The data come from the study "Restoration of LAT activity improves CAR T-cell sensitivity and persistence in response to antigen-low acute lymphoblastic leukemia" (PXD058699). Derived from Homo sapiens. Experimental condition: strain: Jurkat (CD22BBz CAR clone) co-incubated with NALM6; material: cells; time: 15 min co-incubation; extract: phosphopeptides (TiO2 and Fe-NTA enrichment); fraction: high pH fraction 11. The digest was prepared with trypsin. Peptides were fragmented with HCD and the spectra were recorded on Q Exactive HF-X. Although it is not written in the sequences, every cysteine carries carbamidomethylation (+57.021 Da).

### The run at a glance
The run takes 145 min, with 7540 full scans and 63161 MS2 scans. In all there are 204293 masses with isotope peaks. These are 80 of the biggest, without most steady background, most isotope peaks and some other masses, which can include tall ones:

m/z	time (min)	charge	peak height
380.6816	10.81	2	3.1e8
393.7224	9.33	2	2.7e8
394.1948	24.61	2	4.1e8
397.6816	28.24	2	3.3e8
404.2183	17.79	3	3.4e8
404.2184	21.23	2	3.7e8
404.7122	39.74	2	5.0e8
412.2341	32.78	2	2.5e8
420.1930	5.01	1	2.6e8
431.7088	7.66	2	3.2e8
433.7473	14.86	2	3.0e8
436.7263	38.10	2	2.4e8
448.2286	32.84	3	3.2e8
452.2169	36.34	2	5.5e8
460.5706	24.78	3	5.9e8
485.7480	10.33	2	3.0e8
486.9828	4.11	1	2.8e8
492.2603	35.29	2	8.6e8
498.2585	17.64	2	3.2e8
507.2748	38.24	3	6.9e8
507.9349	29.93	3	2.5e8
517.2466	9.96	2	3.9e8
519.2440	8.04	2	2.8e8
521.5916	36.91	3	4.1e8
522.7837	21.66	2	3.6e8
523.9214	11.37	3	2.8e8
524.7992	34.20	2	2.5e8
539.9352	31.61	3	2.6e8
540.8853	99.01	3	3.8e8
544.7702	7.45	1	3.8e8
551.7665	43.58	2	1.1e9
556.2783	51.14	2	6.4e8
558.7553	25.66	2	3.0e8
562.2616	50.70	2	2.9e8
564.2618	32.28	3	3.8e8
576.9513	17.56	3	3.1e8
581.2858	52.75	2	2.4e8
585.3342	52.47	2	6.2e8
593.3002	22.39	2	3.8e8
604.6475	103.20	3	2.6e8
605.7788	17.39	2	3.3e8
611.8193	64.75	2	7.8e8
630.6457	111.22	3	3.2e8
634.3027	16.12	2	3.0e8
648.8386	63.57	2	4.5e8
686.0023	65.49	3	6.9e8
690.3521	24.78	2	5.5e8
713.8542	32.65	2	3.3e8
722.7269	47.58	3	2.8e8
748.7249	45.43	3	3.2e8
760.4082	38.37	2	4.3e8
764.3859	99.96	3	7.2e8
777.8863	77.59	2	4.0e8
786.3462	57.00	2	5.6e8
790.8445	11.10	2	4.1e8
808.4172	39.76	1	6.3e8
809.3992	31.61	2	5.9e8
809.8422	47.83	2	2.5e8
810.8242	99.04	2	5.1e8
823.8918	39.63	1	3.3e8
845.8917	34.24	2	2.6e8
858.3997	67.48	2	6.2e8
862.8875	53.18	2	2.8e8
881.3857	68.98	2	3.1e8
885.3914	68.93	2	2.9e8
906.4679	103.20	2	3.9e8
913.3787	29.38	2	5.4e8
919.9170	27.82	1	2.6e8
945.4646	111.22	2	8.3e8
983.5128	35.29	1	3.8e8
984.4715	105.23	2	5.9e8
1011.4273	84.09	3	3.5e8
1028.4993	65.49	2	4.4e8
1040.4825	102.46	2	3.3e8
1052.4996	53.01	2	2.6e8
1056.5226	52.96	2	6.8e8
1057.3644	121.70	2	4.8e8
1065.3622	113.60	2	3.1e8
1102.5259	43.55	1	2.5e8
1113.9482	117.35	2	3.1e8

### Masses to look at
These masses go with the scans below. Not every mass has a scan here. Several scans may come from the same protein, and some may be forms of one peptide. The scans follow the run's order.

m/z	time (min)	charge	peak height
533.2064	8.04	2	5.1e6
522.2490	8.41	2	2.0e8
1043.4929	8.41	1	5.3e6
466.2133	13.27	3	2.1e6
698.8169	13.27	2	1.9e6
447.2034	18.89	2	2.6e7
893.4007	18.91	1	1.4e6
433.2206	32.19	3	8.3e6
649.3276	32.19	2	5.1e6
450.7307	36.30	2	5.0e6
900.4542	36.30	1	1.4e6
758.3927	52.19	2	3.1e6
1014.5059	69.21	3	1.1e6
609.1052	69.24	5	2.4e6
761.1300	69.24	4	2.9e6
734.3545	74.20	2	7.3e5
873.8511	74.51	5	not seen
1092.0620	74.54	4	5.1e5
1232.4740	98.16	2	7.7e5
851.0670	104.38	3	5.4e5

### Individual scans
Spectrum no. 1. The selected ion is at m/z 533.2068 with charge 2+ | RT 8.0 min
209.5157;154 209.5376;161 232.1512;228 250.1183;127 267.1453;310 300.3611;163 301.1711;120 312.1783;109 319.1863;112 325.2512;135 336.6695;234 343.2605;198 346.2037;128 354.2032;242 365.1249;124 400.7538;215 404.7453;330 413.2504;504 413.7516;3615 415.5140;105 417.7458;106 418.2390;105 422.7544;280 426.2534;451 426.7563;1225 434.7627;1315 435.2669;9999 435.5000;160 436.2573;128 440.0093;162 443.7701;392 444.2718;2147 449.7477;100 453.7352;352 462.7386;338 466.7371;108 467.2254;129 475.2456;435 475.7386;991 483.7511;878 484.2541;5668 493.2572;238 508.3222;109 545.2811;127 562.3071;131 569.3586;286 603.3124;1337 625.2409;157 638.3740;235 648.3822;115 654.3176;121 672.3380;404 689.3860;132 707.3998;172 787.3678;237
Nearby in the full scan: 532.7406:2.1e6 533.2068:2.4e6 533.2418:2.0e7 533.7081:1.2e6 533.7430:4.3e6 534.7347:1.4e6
Labelled peaks:
y2	312.1783
y5	603.3124
y6-98	672.3380
y6-98^2	336.6695
b3-98	365.1249
Assignment: S(ph)KS(ph)PGHHR
Probability correct: 0.75

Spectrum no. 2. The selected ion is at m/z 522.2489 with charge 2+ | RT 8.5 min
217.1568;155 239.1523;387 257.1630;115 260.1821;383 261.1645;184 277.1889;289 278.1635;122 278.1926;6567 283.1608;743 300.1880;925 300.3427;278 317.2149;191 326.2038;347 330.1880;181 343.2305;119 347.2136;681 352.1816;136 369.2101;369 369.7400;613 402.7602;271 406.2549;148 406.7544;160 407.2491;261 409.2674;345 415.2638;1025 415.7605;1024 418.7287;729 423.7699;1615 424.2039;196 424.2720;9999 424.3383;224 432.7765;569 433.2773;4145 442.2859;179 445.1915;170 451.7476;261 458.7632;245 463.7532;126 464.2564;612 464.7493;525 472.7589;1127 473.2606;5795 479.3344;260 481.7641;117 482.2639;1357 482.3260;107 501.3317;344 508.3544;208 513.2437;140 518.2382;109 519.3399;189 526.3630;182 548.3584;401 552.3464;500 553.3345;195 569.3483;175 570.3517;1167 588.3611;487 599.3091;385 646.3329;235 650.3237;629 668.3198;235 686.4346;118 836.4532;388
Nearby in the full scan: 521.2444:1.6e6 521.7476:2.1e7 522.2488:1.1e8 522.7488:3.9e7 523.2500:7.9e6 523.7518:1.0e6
Labelled peaks:
y2	278.1926
y3	445.1915
b2	300.1880
b4	599.3091
y2-18	260.1821
y2-17	261.1645
y3-98	347.2136
y4-98	479.3344
y5-98	646.3329
b2-17	283.1608
b3-98	369.2101
b4-98	501.3317
b5-98	668.3198
prec-98^2	473.2606
prec-18^2	513.2437
Assignment: HR(+6)S(ph)K(+4)S(ph)PR(+6)
Probability correct: 0.99

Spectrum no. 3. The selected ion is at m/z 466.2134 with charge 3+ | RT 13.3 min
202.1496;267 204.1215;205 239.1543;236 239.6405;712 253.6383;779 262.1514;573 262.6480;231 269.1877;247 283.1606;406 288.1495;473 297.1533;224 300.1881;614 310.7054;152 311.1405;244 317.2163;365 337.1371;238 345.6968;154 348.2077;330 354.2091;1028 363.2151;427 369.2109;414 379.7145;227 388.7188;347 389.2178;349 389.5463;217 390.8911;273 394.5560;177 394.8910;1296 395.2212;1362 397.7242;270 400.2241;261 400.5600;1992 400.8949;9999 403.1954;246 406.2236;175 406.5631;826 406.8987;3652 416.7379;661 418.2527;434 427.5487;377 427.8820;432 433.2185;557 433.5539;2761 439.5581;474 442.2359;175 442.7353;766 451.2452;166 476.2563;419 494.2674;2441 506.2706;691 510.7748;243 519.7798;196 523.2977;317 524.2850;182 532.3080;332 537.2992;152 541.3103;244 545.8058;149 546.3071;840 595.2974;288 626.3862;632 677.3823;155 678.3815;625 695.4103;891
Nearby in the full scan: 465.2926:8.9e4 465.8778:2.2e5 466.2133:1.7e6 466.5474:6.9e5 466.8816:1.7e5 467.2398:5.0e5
Labelled peaks:
y3^2	204.1215
y4	494.2674
y5	626.3862
b2	300.1881
y3-18	389.2178
y4-18	476.2563
y6-98	695.4103
y6-98^2	348.2077
y7-98^2	416.7379
b2-17	283.1606
b3-98	369.2109
b4-98	506.2706
b4-98^2	253.6383
b5-98^2	337.1371
b6-98^2	403.1954
prec-98^3	433.5539
Assignment: HR(+6)S(ph)HS(ph)K(+4)SPER(+6)
Probability correct: 0.98

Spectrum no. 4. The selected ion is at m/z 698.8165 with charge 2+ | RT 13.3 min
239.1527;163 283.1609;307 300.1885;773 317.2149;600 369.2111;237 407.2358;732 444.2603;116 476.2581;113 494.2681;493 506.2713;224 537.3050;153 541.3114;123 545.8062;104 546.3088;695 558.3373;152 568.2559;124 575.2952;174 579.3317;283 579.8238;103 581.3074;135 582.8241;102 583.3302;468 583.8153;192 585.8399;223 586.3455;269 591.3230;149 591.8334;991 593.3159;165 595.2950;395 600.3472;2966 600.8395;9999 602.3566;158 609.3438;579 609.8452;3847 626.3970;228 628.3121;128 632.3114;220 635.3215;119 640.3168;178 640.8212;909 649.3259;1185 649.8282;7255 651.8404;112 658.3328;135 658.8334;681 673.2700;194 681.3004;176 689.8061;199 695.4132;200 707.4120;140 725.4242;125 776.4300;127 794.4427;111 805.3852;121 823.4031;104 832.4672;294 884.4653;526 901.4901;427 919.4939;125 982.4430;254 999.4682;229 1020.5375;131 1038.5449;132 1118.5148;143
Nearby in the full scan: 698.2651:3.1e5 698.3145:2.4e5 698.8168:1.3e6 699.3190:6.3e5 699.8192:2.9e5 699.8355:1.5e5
The same neutral mass as scan 3, in a different charge state and at about the same time. Shared peaks include that scan's b2, y4 and y5.
Labelled peaks:
y3	407.2358
y4	494.2681
y5	626.3970
b2	300.1885
y4-18	476.2581
y6-98	695.4132
y7-98	832.4672
y8-98	999.4682
y9-98^2	581.3074
b2-17	283.1609
b3-98	369.2111
b4-98	506.2713
b5-98	673.2700
b6-98	805.3852
b9-98	1118.5148
prec-98^2	649.8282
prec-18^2	689.8061
K(+4)SP internal	317.2149
Assignment: HR(+6)S(ph)HS(ph)K(+4)SPER(+6)
Probability correct: 0.75
Close rivals: HR(+6)S(ph)HSK(+4)S(ph)PER(+6) (0.25)
Same sequence; the site is what is uncertain.

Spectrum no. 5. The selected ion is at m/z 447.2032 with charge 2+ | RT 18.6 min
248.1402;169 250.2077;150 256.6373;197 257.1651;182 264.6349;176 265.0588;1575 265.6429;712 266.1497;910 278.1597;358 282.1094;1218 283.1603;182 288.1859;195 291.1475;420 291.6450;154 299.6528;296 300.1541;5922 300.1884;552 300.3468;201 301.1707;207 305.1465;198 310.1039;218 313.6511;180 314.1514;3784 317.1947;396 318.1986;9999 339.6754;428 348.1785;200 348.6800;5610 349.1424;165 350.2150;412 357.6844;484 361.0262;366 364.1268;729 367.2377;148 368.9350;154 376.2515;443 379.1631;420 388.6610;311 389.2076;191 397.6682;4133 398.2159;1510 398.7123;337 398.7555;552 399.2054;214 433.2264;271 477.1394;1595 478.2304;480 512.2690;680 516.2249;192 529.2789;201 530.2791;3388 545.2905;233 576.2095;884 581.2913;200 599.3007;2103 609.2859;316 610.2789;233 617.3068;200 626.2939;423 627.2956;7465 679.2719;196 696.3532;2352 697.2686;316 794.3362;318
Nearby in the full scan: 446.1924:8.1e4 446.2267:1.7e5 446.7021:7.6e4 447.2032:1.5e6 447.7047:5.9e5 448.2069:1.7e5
Labelled peaks:
y2	318.1986
y3	433.2264
y4	530.2791
y4^2	265.6429
y5^2	349.1424
y6	794.3362
y6^2	397.6682
b3	364.1268
b5	576.2095
y2-18	300.1884
y2-17	301.1707
y4-18	512.2690
y4-18^2	256.6373
y5-98	599.3007
y5-18	679.2719
y5-98^2	300.1541
y6-98	696.3532
y6-98^2	348.6800
y6-18^2	388.6610
b3-98	266.1497
b5-98	478.2304
prec-98^2	398.2159
PS(ph) internal	265.0588
PS(ph)PD internal	477.1394
Assignment: VPS(ph)PDHR(+6)
Probability correct: 0.99

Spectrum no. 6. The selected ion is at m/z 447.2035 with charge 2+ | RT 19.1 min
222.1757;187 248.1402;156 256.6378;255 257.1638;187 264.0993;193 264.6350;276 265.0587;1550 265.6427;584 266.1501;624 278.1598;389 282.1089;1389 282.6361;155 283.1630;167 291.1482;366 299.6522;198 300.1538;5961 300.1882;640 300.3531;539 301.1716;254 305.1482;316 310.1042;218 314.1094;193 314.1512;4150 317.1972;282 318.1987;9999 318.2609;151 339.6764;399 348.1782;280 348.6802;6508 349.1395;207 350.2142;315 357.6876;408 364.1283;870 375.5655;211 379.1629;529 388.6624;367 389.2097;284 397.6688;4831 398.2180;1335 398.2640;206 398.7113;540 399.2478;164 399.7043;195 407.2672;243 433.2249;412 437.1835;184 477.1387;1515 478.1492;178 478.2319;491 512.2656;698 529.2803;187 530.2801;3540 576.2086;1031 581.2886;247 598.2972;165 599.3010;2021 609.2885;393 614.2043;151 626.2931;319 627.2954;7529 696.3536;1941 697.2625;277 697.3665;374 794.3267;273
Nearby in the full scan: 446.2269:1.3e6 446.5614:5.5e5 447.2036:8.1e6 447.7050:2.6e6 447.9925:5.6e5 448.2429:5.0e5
The same precursor as scan 5 and at about the same time. Shared peaks include that scan's b5, y2, y3, y4, y4^2, y5^2, y6 and y6^2.
Labelled peaks:
y2	318.1987
y3	433.2249
y4	530.2801
y4^2	265.6427
y5^2	349.1395
y6	794.3267
y6^2	397.6688
b3	364.1283
b5	576.2086
y2-18	300.1882
y2-17	301.1716
y4-18	512.2656
y4-18^2	256.6378
y5-98	599.3010
y5-98^2	300.1538
y6-98	696.3536
y6-98^2	348.6802
y6-18^2	388.6624
b3-98	266.1501
b5-98	478.2319
prec-98^2	398.2180
PS(ph) internal	265.0587
PS(ph)PD internal	477.1387
Assignment: VPS(ph)PDHR(+6)
Probability correct: 0.99

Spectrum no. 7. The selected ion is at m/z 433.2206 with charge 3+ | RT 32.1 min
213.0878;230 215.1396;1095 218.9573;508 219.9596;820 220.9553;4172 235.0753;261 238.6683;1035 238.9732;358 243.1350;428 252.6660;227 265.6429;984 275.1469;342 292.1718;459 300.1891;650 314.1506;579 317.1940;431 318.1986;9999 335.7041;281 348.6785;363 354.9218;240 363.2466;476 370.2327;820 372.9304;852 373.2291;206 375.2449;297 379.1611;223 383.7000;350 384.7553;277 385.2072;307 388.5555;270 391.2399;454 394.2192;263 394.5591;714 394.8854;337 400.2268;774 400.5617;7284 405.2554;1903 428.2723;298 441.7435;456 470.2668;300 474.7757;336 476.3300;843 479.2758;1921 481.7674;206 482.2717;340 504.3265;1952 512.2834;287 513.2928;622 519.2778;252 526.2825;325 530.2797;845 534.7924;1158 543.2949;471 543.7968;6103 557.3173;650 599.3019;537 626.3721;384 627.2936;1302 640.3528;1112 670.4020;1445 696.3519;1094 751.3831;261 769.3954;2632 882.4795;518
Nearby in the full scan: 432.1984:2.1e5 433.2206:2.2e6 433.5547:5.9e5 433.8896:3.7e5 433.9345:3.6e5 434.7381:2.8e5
Relative to scan 6, the neutral mass is about 404.25 Da heavier. Recurring here: scan 6's y2, y4 and y4^2.
Labelled peaks:
y2	318.1986
y4	530.2797
y4^2	265.6429
b2	243.1350
b3	405.2554
b4	504.3265
b4^2	252.6660
y2-18	300.1891
y5-98	599.3019
y6-98	696.3519
y6-98^2	348.6785
y8-98^2	479.2758
y9-98^2	543.7968
b6-98	670.4020
b6-98^2	335.7041
b8-98	882.4795
b8-98^2	441.7435
a2	215.1396
a4	476.3300
prec-98^3	400.5617
PD internal	213.0878
ER(+6) internal	292.1718
ER(+6)V-18 internal	373.2291
ER(+6)V internal	391.2399
Assignment: LER(+6)VPS(ph)PDHR(+6)
Probability correct: 0.99

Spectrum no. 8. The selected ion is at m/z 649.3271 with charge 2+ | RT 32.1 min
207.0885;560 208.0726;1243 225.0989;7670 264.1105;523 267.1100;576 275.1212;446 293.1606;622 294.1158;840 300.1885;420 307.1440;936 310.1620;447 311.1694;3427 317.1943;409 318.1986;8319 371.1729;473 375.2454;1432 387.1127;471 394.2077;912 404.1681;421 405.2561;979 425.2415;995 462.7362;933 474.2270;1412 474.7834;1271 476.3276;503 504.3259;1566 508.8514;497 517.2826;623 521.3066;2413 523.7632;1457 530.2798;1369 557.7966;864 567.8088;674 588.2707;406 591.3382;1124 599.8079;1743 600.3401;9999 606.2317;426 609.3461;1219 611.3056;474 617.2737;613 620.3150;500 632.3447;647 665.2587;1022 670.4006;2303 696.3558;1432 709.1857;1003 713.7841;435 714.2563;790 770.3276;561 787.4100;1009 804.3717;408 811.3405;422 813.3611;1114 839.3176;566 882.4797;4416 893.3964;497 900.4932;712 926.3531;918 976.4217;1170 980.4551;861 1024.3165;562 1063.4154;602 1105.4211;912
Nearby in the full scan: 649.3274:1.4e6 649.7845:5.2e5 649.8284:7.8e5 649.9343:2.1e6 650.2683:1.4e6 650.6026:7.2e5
The same neutral mass as scan 7, at another charge and at about the same time. Recurring here: that scan's b3, b4, y2 and y4.
Labelled peaks:
y2	318.1986
y4	530.2798
y7	893.3964
b3	405.2561
b4	504.3259
b8	980.4551
y2-18	300.1885
y6-98	696.3558
b6-98	670.4006
b8-98	882.4797
a4	476.3276
prec-98^2	600.3401
Assignment: LER(+6)VPS(ph)PDHR(+6)
Probability correct: 0.50

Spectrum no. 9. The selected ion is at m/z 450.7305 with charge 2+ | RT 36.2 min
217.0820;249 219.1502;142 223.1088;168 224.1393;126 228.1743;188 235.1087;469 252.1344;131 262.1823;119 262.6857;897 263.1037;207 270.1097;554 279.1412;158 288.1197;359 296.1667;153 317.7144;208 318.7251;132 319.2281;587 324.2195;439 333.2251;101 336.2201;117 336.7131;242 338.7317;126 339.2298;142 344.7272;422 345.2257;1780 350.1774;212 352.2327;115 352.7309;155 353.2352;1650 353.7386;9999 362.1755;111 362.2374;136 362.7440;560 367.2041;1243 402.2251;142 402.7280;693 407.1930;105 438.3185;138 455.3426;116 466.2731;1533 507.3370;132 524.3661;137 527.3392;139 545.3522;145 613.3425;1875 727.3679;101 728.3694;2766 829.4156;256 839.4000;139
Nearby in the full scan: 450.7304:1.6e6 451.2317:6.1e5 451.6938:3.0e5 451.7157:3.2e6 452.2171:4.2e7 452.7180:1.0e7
Labelled peaks:
y2	296.1667
y3	367.2041
y4	466.2731
y5	613.3425
y6	728.3694
y7	829.4156
b3	288.1197
y2-17	279.1412
y3-17	350.1774
b3-18	270.1097
Assignment: ATDFVADR(+6)
Probability correct: 0.99

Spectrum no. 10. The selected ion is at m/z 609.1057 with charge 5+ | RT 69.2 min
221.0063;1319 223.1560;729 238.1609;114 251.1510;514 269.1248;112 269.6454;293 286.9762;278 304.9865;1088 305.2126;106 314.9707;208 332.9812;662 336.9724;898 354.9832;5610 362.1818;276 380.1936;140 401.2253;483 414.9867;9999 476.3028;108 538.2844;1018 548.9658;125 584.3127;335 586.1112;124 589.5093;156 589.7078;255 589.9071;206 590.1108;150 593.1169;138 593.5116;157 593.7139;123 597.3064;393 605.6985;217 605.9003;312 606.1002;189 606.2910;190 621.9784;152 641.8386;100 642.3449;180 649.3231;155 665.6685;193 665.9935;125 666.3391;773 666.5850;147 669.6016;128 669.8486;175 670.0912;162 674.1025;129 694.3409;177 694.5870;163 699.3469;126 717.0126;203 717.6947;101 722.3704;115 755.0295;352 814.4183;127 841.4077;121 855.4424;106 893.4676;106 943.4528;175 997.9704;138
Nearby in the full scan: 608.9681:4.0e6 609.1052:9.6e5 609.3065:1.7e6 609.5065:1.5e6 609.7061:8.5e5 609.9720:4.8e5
Labelled peaks:
y2	238.1609
y3	401.2253
y4	538.2844
y4^2	269.6454
y5	666.3391
y7	893.4676
y15^3	584.3127
b2	251.1510
b3	380.1936
b5	606.2910
b16^3	621.9784
b19^3	717.0126
b20^3	755.0295
b3-18	362.1818
b11-98^2	597.3064
a2	223.1560
prec-98^5	589.5093
prec-17^5	605.6985
PGN internal	269.1248
prec-98^5 isotope	589.7078
prec-98^5 2nd isotope	589.9071
prec-98^5 3rd isotope	590.1108
prec-17^5 isotope	605.9003
prec-17^5 2nd isotope	606.1002
Assignment: HIEPELAGR(+6)DS(ph)PIR(+6)AEMPGNLQHYGR(+6)
Probability correct: 0.90

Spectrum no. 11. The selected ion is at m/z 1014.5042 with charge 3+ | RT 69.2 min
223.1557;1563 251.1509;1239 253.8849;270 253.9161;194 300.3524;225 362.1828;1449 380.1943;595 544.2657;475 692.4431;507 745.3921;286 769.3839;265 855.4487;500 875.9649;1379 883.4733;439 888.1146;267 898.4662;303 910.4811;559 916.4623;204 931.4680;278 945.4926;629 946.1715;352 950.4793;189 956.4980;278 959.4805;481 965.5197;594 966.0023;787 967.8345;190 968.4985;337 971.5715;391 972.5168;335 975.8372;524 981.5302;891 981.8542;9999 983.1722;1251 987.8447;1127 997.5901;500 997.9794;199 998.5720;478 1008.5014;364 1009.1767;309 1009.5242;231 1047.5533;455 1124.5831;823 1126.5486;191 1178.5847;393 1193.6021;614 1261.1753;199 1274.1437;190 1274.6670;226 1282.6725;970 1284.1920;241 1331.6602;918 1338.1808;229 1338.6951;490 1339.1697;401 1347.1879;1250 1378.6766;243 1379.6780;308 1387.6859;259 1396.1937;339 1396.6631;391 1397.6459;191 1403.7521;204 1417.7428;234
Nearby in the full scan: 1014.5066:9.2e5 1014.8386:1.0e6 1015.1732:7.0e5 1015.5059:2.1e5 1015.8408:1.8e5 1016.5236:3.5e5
Labelled peaks:
y8	950.4793
y9	1047.5533
y10	1178.5847
y12	1378.6766
y15^2	875.9649
y16^2	959.4805
y19^2	1126.5486
y23^2	1331.6602
y23^3	888.1146
y24^2	1396.1937
b2	251.1509
b3	380.1943
b10	1124.5831
b17^2	997.9794
y16-98^2	910.4811
y22-18^2	1274.1437
y23-98^2	1282.6725
y24-98^2	1347.1879
y24-17^2	1387.6859
b3-18	362.1828
b11-98	1193.6021
b13-98	1403.7521
b16-98^2	883.4733
a2	223.1557
prec-98^3	981.8542
prec-18^3	1008.5014
y12 isotope	1379.6780
Assignment: HIEPELAGR(+6)DS(ph)PIR(+6)AEMPGNLQHYGR(+6)
Probability correct: 0.90

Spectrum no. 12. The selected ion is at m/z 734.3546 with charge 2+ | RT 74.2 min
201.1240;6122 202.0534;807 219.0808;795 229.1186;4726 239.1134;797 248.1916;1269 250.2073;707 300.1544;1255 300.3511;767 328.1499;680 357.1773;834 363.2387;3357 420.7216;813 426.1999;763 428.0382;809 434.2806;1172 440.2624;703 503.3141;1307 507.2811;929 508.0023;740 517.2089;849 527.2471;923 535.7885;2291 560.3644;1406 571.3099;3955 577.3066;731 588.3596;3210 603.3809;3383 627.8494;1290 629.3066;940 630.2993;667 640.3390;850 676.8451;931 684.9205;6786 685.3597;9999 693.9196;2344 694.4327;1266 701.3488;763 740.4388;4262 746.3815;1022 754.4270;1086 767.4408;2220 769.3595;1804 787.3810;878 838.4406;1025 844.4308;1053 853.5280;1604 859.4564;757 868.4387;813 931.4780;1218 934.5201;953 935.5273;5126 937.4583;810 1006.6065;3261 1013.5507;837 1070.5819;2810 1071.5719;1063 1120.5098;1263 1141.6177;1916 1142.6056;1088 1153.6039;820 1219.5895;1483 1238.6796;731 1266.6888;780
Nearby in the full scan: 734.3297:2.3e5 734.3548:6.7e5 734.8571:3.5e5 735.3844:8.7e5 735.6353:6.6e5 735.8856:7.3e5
Labelled peaks:
y2	250.2073
y6	701.3488
y12^2	676.8451
b2	229.1186
b3	300.1544
b4	357.1773
b5	517.2089
b6	630.2993
b9	937.4583
y6-98	603.3809
y7-98	740.4388
y8-98	853.5280
y9-98	1013.5507
y9-98^2	507.2811
y10-98	1070.5819
y10-98^2	535.7885
y11-98	1141.6177
y11-98^2	571.3099
y12-98^2	627.8494
b12-98	1219.5895
a2	201.1240
prec-98^2	685.3597
Assignment: DLAGCIHGLS(ph)NVK(+4)
Probability correct: 0.99

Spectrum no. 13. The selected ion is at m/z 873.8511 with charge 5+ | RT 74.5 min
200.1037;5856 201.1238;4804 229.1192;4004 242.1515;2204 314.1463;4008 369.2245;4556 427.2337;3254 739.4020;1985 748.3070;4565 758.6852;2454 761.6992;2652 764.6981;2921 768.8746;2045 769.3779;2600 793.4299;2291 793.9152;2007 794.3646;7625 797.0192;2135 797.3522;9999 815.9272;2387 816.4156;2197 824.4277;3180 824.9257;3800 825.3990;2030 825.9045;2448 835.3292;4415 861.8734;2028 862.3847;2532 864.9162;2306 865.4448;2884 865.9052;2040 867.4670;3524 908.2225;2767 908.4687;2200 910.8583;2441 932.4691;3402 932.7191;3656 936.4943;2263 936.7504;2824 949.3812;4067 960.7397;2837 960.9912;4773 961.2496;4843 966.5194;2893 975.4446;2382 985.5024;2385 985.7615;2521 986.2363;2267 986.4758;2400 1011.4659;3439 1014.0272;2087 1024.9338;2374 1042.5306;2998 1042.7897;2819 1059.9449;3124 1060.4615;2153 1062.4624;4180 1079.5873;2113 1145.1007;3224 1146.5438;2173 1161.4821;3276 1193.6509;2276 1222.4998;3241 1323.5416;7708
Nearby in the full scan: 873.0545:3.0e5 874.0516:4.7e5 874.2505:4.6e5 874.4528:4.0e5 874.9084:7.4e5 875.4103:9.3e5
Labelled peaks:
y9	966.5194
y10	1079.5873
y11	1193.6509
y15^2	793.4299
y22^2	1145.1007
y25^3	865.4448
y28^3	986.4758
b2	200.1037
b3	314.1463
b4	427.2337
b13-98^2	739.4020
Assignment: AQNLVLPNR(+6)K(+4)S(ph)PS(ph)PVAPHPSTFVATPASHNLVNQTNGTTK(+4)
Probability correct: 0.85

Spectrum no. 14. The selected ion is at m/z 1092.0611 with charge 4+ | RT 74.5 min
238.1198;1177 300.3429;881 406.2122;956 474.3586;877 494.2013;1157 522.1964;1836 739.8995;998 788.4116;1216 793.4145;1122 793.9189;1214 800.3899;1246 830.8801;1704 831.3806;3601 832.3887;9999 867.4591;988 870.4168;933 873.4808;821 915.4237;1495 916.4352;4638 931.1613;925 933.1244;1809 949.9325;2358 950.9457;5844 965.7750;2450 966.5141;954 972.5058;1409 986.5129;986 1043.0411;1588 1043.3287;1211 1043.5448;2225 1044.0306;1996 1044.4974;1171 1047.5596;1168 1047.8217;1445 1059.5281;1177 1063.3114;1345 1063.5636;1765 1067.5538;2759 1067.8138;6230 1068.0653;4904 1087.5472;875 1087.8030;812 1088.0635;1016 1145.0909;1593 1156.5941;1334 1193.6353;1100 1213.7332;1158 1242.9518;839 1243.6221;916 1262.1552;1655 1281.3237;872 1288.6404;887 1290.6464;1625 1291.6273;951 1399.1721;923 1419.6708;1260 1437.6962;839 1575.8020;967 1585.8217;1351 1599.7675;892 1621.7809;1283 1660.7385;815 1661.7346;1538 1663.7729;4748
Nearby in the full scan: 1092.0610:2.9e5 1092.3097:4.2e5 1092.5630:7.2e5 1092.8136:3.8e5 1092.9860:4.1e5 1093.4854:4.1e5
Same neutral mass as scan 13, at another charge and at about the same time. Recurring here: that scan's y9, y11, y15^2 and y22^2.
Labelled peaks:
y9	966.5141
y11	1193.6353
y15	1585.8217
y15^2	793.4145
y22^2	1145.0909
y24^2	1262.1552
y34^3	1242.9518
b19^2	1087.5472
b35^3	1281.3237
y20-18^2	1044.0306
y21-17^2	1088.0635
b11-98	1213.7332
prec-98^4	1067.5538
prec-17^4	1087.8030
y15^2 isotope	793.9189
prec-98^4 isotope	1067.8138
prec-98^4 2nd isotope	1068.0653
Assignment: AQNLVLPNR(+6)K(+4)S(ph)PS(ph)PVAPHPSTFVATPASHNLVNQTNGTTK(+4)
Probability correct: 0.50

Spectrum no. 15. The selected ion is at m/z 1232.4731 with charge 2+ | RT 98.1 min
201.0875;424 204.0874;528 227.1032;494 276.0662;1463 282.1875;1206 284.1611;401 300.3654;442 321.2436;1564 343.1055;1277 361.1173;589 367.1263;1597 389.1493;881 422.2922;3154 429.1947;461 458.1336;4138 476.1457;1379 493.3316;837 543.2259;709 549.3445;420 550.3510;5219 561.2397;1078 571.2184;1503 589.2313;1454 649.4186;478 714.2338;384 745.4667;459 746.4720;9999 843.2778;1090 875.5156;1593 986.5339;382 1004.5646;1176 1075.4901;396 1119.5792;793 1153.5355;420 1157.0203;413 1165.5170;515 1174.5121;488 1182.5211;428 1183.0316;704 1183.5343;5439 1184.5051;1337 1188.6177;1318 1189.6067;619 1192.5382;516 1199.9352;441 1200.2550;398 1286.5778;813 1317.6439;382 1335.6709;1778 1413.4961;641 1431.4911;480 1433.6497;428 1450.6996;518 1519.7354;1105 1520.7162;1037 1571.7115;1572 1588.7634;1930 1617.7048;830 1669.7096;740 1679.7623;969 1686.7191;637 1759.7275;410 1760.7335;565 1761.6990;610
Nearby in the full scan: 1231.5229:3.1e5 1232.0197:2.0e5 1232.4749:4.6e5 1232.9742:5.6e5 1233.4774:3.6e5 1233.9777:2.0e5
Labelled peaks:
y3	321.2436
y4	422.2922
y5	493.3316
y6	550.3510
y7	649.4186
y8	746.4720
y9	875.5156
y10	1004.5646
y11	1119.5792
y12	1286.5778
y13	1433.6497
b2	201.0875
b3	361.1173
b4	476.1457
b5	589.2313
y12-98	1188.6177
y13-98	1335.6709
y14-98	1450.6996
y15-98	1617.7048
b3-18	343.1055
b4-18	458.1336
b5-18	571.2184
EP internal	227.1032
CD internal	276.0662
CDL internal	389.1493
Assignment: EACDLCS(ph)DFS(ph)DEEPVGATGIK(+4)
Probability correct: 0.99

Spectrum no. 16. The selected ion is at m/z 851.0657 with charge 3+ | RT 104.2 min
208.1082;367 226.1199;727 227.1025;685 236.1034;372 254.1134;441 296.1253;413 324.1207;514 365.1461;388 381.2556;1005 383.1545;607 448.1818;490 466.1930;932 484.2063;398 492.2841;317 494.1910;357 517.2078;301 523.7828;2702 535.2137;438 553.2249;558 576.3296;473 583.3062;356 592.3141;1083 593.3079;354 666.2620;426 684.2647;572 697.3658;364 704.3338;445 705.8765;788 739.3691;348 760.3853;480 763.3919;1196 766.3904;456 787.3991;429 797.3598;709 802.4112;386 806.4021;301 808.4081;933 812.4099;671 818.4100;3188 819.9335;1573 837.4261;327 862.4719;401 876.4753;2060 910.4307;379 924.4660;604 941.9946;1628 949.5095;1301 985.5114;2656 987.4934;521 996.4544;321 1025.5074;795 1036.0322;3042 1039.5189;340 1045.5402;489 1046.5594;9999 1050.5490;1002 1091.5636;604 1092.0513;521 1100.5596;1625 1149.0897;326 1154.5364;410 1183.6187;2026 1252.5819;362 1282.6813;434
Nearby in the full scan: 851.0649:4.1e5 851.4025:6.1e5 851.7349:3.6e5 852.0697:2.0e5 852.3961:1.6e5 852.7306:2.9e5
Labelled peaks:
y3	381.2556
y6	739.3691
y8	949.5095
y9	1046.5594
y9^2	523.7828
y10	1183.6187
y10^2	592.3141
y11	1282.6813
y12^2	705.8765
y13^2	763.3919
y14^2	819.9335
y15^2	876.4753
y16^2	941.9946
y17^2	985.5114
y18^2	1036.0322
y19^2	1100.5596
y20^2	1149.0897
y20^3	766.3904
y10-18^2	583.3062
y12-17^2	697.3658
y19-17^2	1092.0513
b3-98	254.1134
b4-98	383.1545
b5-98	484.2063
b13-98^2	704.3338
prec-98^3	818.4100
PE internal	227.1025
Assignment: SS(ph)PETSMLLDQVHPPINEDSLR(+6)
Probability correct: 0.80
Close rivals: S(ph)SPETSMLLDQVHPPINEDSLR(+6) (0.15)
Same sequence; the site is what is uncertain.

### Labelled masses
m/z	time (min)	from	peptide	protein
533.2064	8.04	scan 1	S(ph)KS(ph)PGHHR (uncertain)	PRPF38A, if the peptide is right
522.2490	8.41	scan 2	HR(+6)S(ph)K(+4)S(ph)PR(+6)	PRPF38A
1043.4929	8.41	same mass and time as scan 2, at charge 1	HR(+6)S(ph)K(+4)S(ph)PR(+6)	PRPF38A
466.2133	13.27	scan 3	HR(+6)S(ph)HS(ph)K(+4)SPER(+6)	PRPF38A
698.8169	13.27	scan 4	HR(+6)S(ph)HS(ph)K(+4)SPER(+6) (site uncertain)	PRPF38A
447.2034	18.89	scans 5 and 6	VPS(ph)PDHR(+6)	PRPF38A
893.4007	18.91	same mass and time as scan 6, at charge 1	VPS(ph)PDHR(+6)	PRPF38A
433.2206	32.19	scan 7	LER(+6)VPS(ph)PDHR(+6)	PRPF38A
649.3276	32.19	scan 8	LER(+6)VPS(ph)PDHR(+6) (uncertain)	PRPF38A, if the peptide is right
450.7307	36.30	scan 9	ATDFVADR(+6)	IDH2
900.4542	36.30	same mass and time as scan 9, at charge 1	ATDFVADR(+6)	IDH2
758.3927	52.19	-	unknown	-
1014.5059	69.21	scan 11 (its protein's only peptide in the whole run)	HIEPELAGR(+6)DS(ph)PIR(+6)AEMPGNLQHYGR(+6)	CCZ1 (rests on one peptide)
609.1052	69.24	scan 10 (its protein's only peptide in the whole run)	HIEPELAGR(+6)DS(ph)PIR(+6)AEMPGNLQHYGR(+6)	CCZ1 (rests on one peptide)
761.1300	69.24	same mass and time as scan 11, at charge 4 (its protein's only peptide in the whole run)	HIEPELAGR(+6)DS(ph)PIR(+6)AEMPGNLQHYGR(+6)	CCZ1 (rests on one peptide)
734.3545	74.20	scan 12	DLAGCIHGLS(ph)NVK(+4)	IDH2
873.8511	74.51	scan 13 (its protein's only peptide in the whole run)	AQNLVLPNR(+6)K(+4)S(ph)PS(ph)PVAPHPSTFVATPASHNLVNQTNGTTK(+4)	C2CD3 (rests on one peptide)
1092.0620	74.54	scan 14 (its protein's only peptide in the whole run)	AQNLVLPNR(+6)K(+4)S(ph)PS(ph)PVAPHPSTFVATPASHNLVNQTNGTTK(+4) (uncertain)	C2CD3, if the peptide is right (rests on one peptide)
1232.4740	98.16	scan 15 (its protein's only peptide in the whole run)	EACDLCS(ph)DFS(ph)DEEPVGATGIK(+4)	ERCC6L2 (rests on one peptide)
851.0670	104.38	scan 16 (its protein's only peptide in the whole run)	SS(ph)PETSMLLDQVHPPINEDSLR(+6) (site uncertain)	C2CD3 (rests on one peptide)

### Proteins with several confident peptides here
- Scans 2, 3, 4, 5, 6 and 7: 4 peptides of Pre-mRNA-splicing factor 38A (PRPF38A, Q8NAV1). These scans cover residues 204-213, 258-264 and 290-299 of its 312 residues. Scans 1 and 8 may belong here too.
- Scans 9 and 12: 2 peptides of Isocitrate dehydrogenase [NADP], mitochondrial (IDH2, P48735). These scans cover residues 181-188 and 414-426 of its 452 residues.
- Scans 13 and 16: 2 peptides of C2 domain-containing protein 3 (C2CD3, Q4AC94). These scans cover residues 338-359 and 760-799 of its 2353 residues. Scan 14 may belong here too.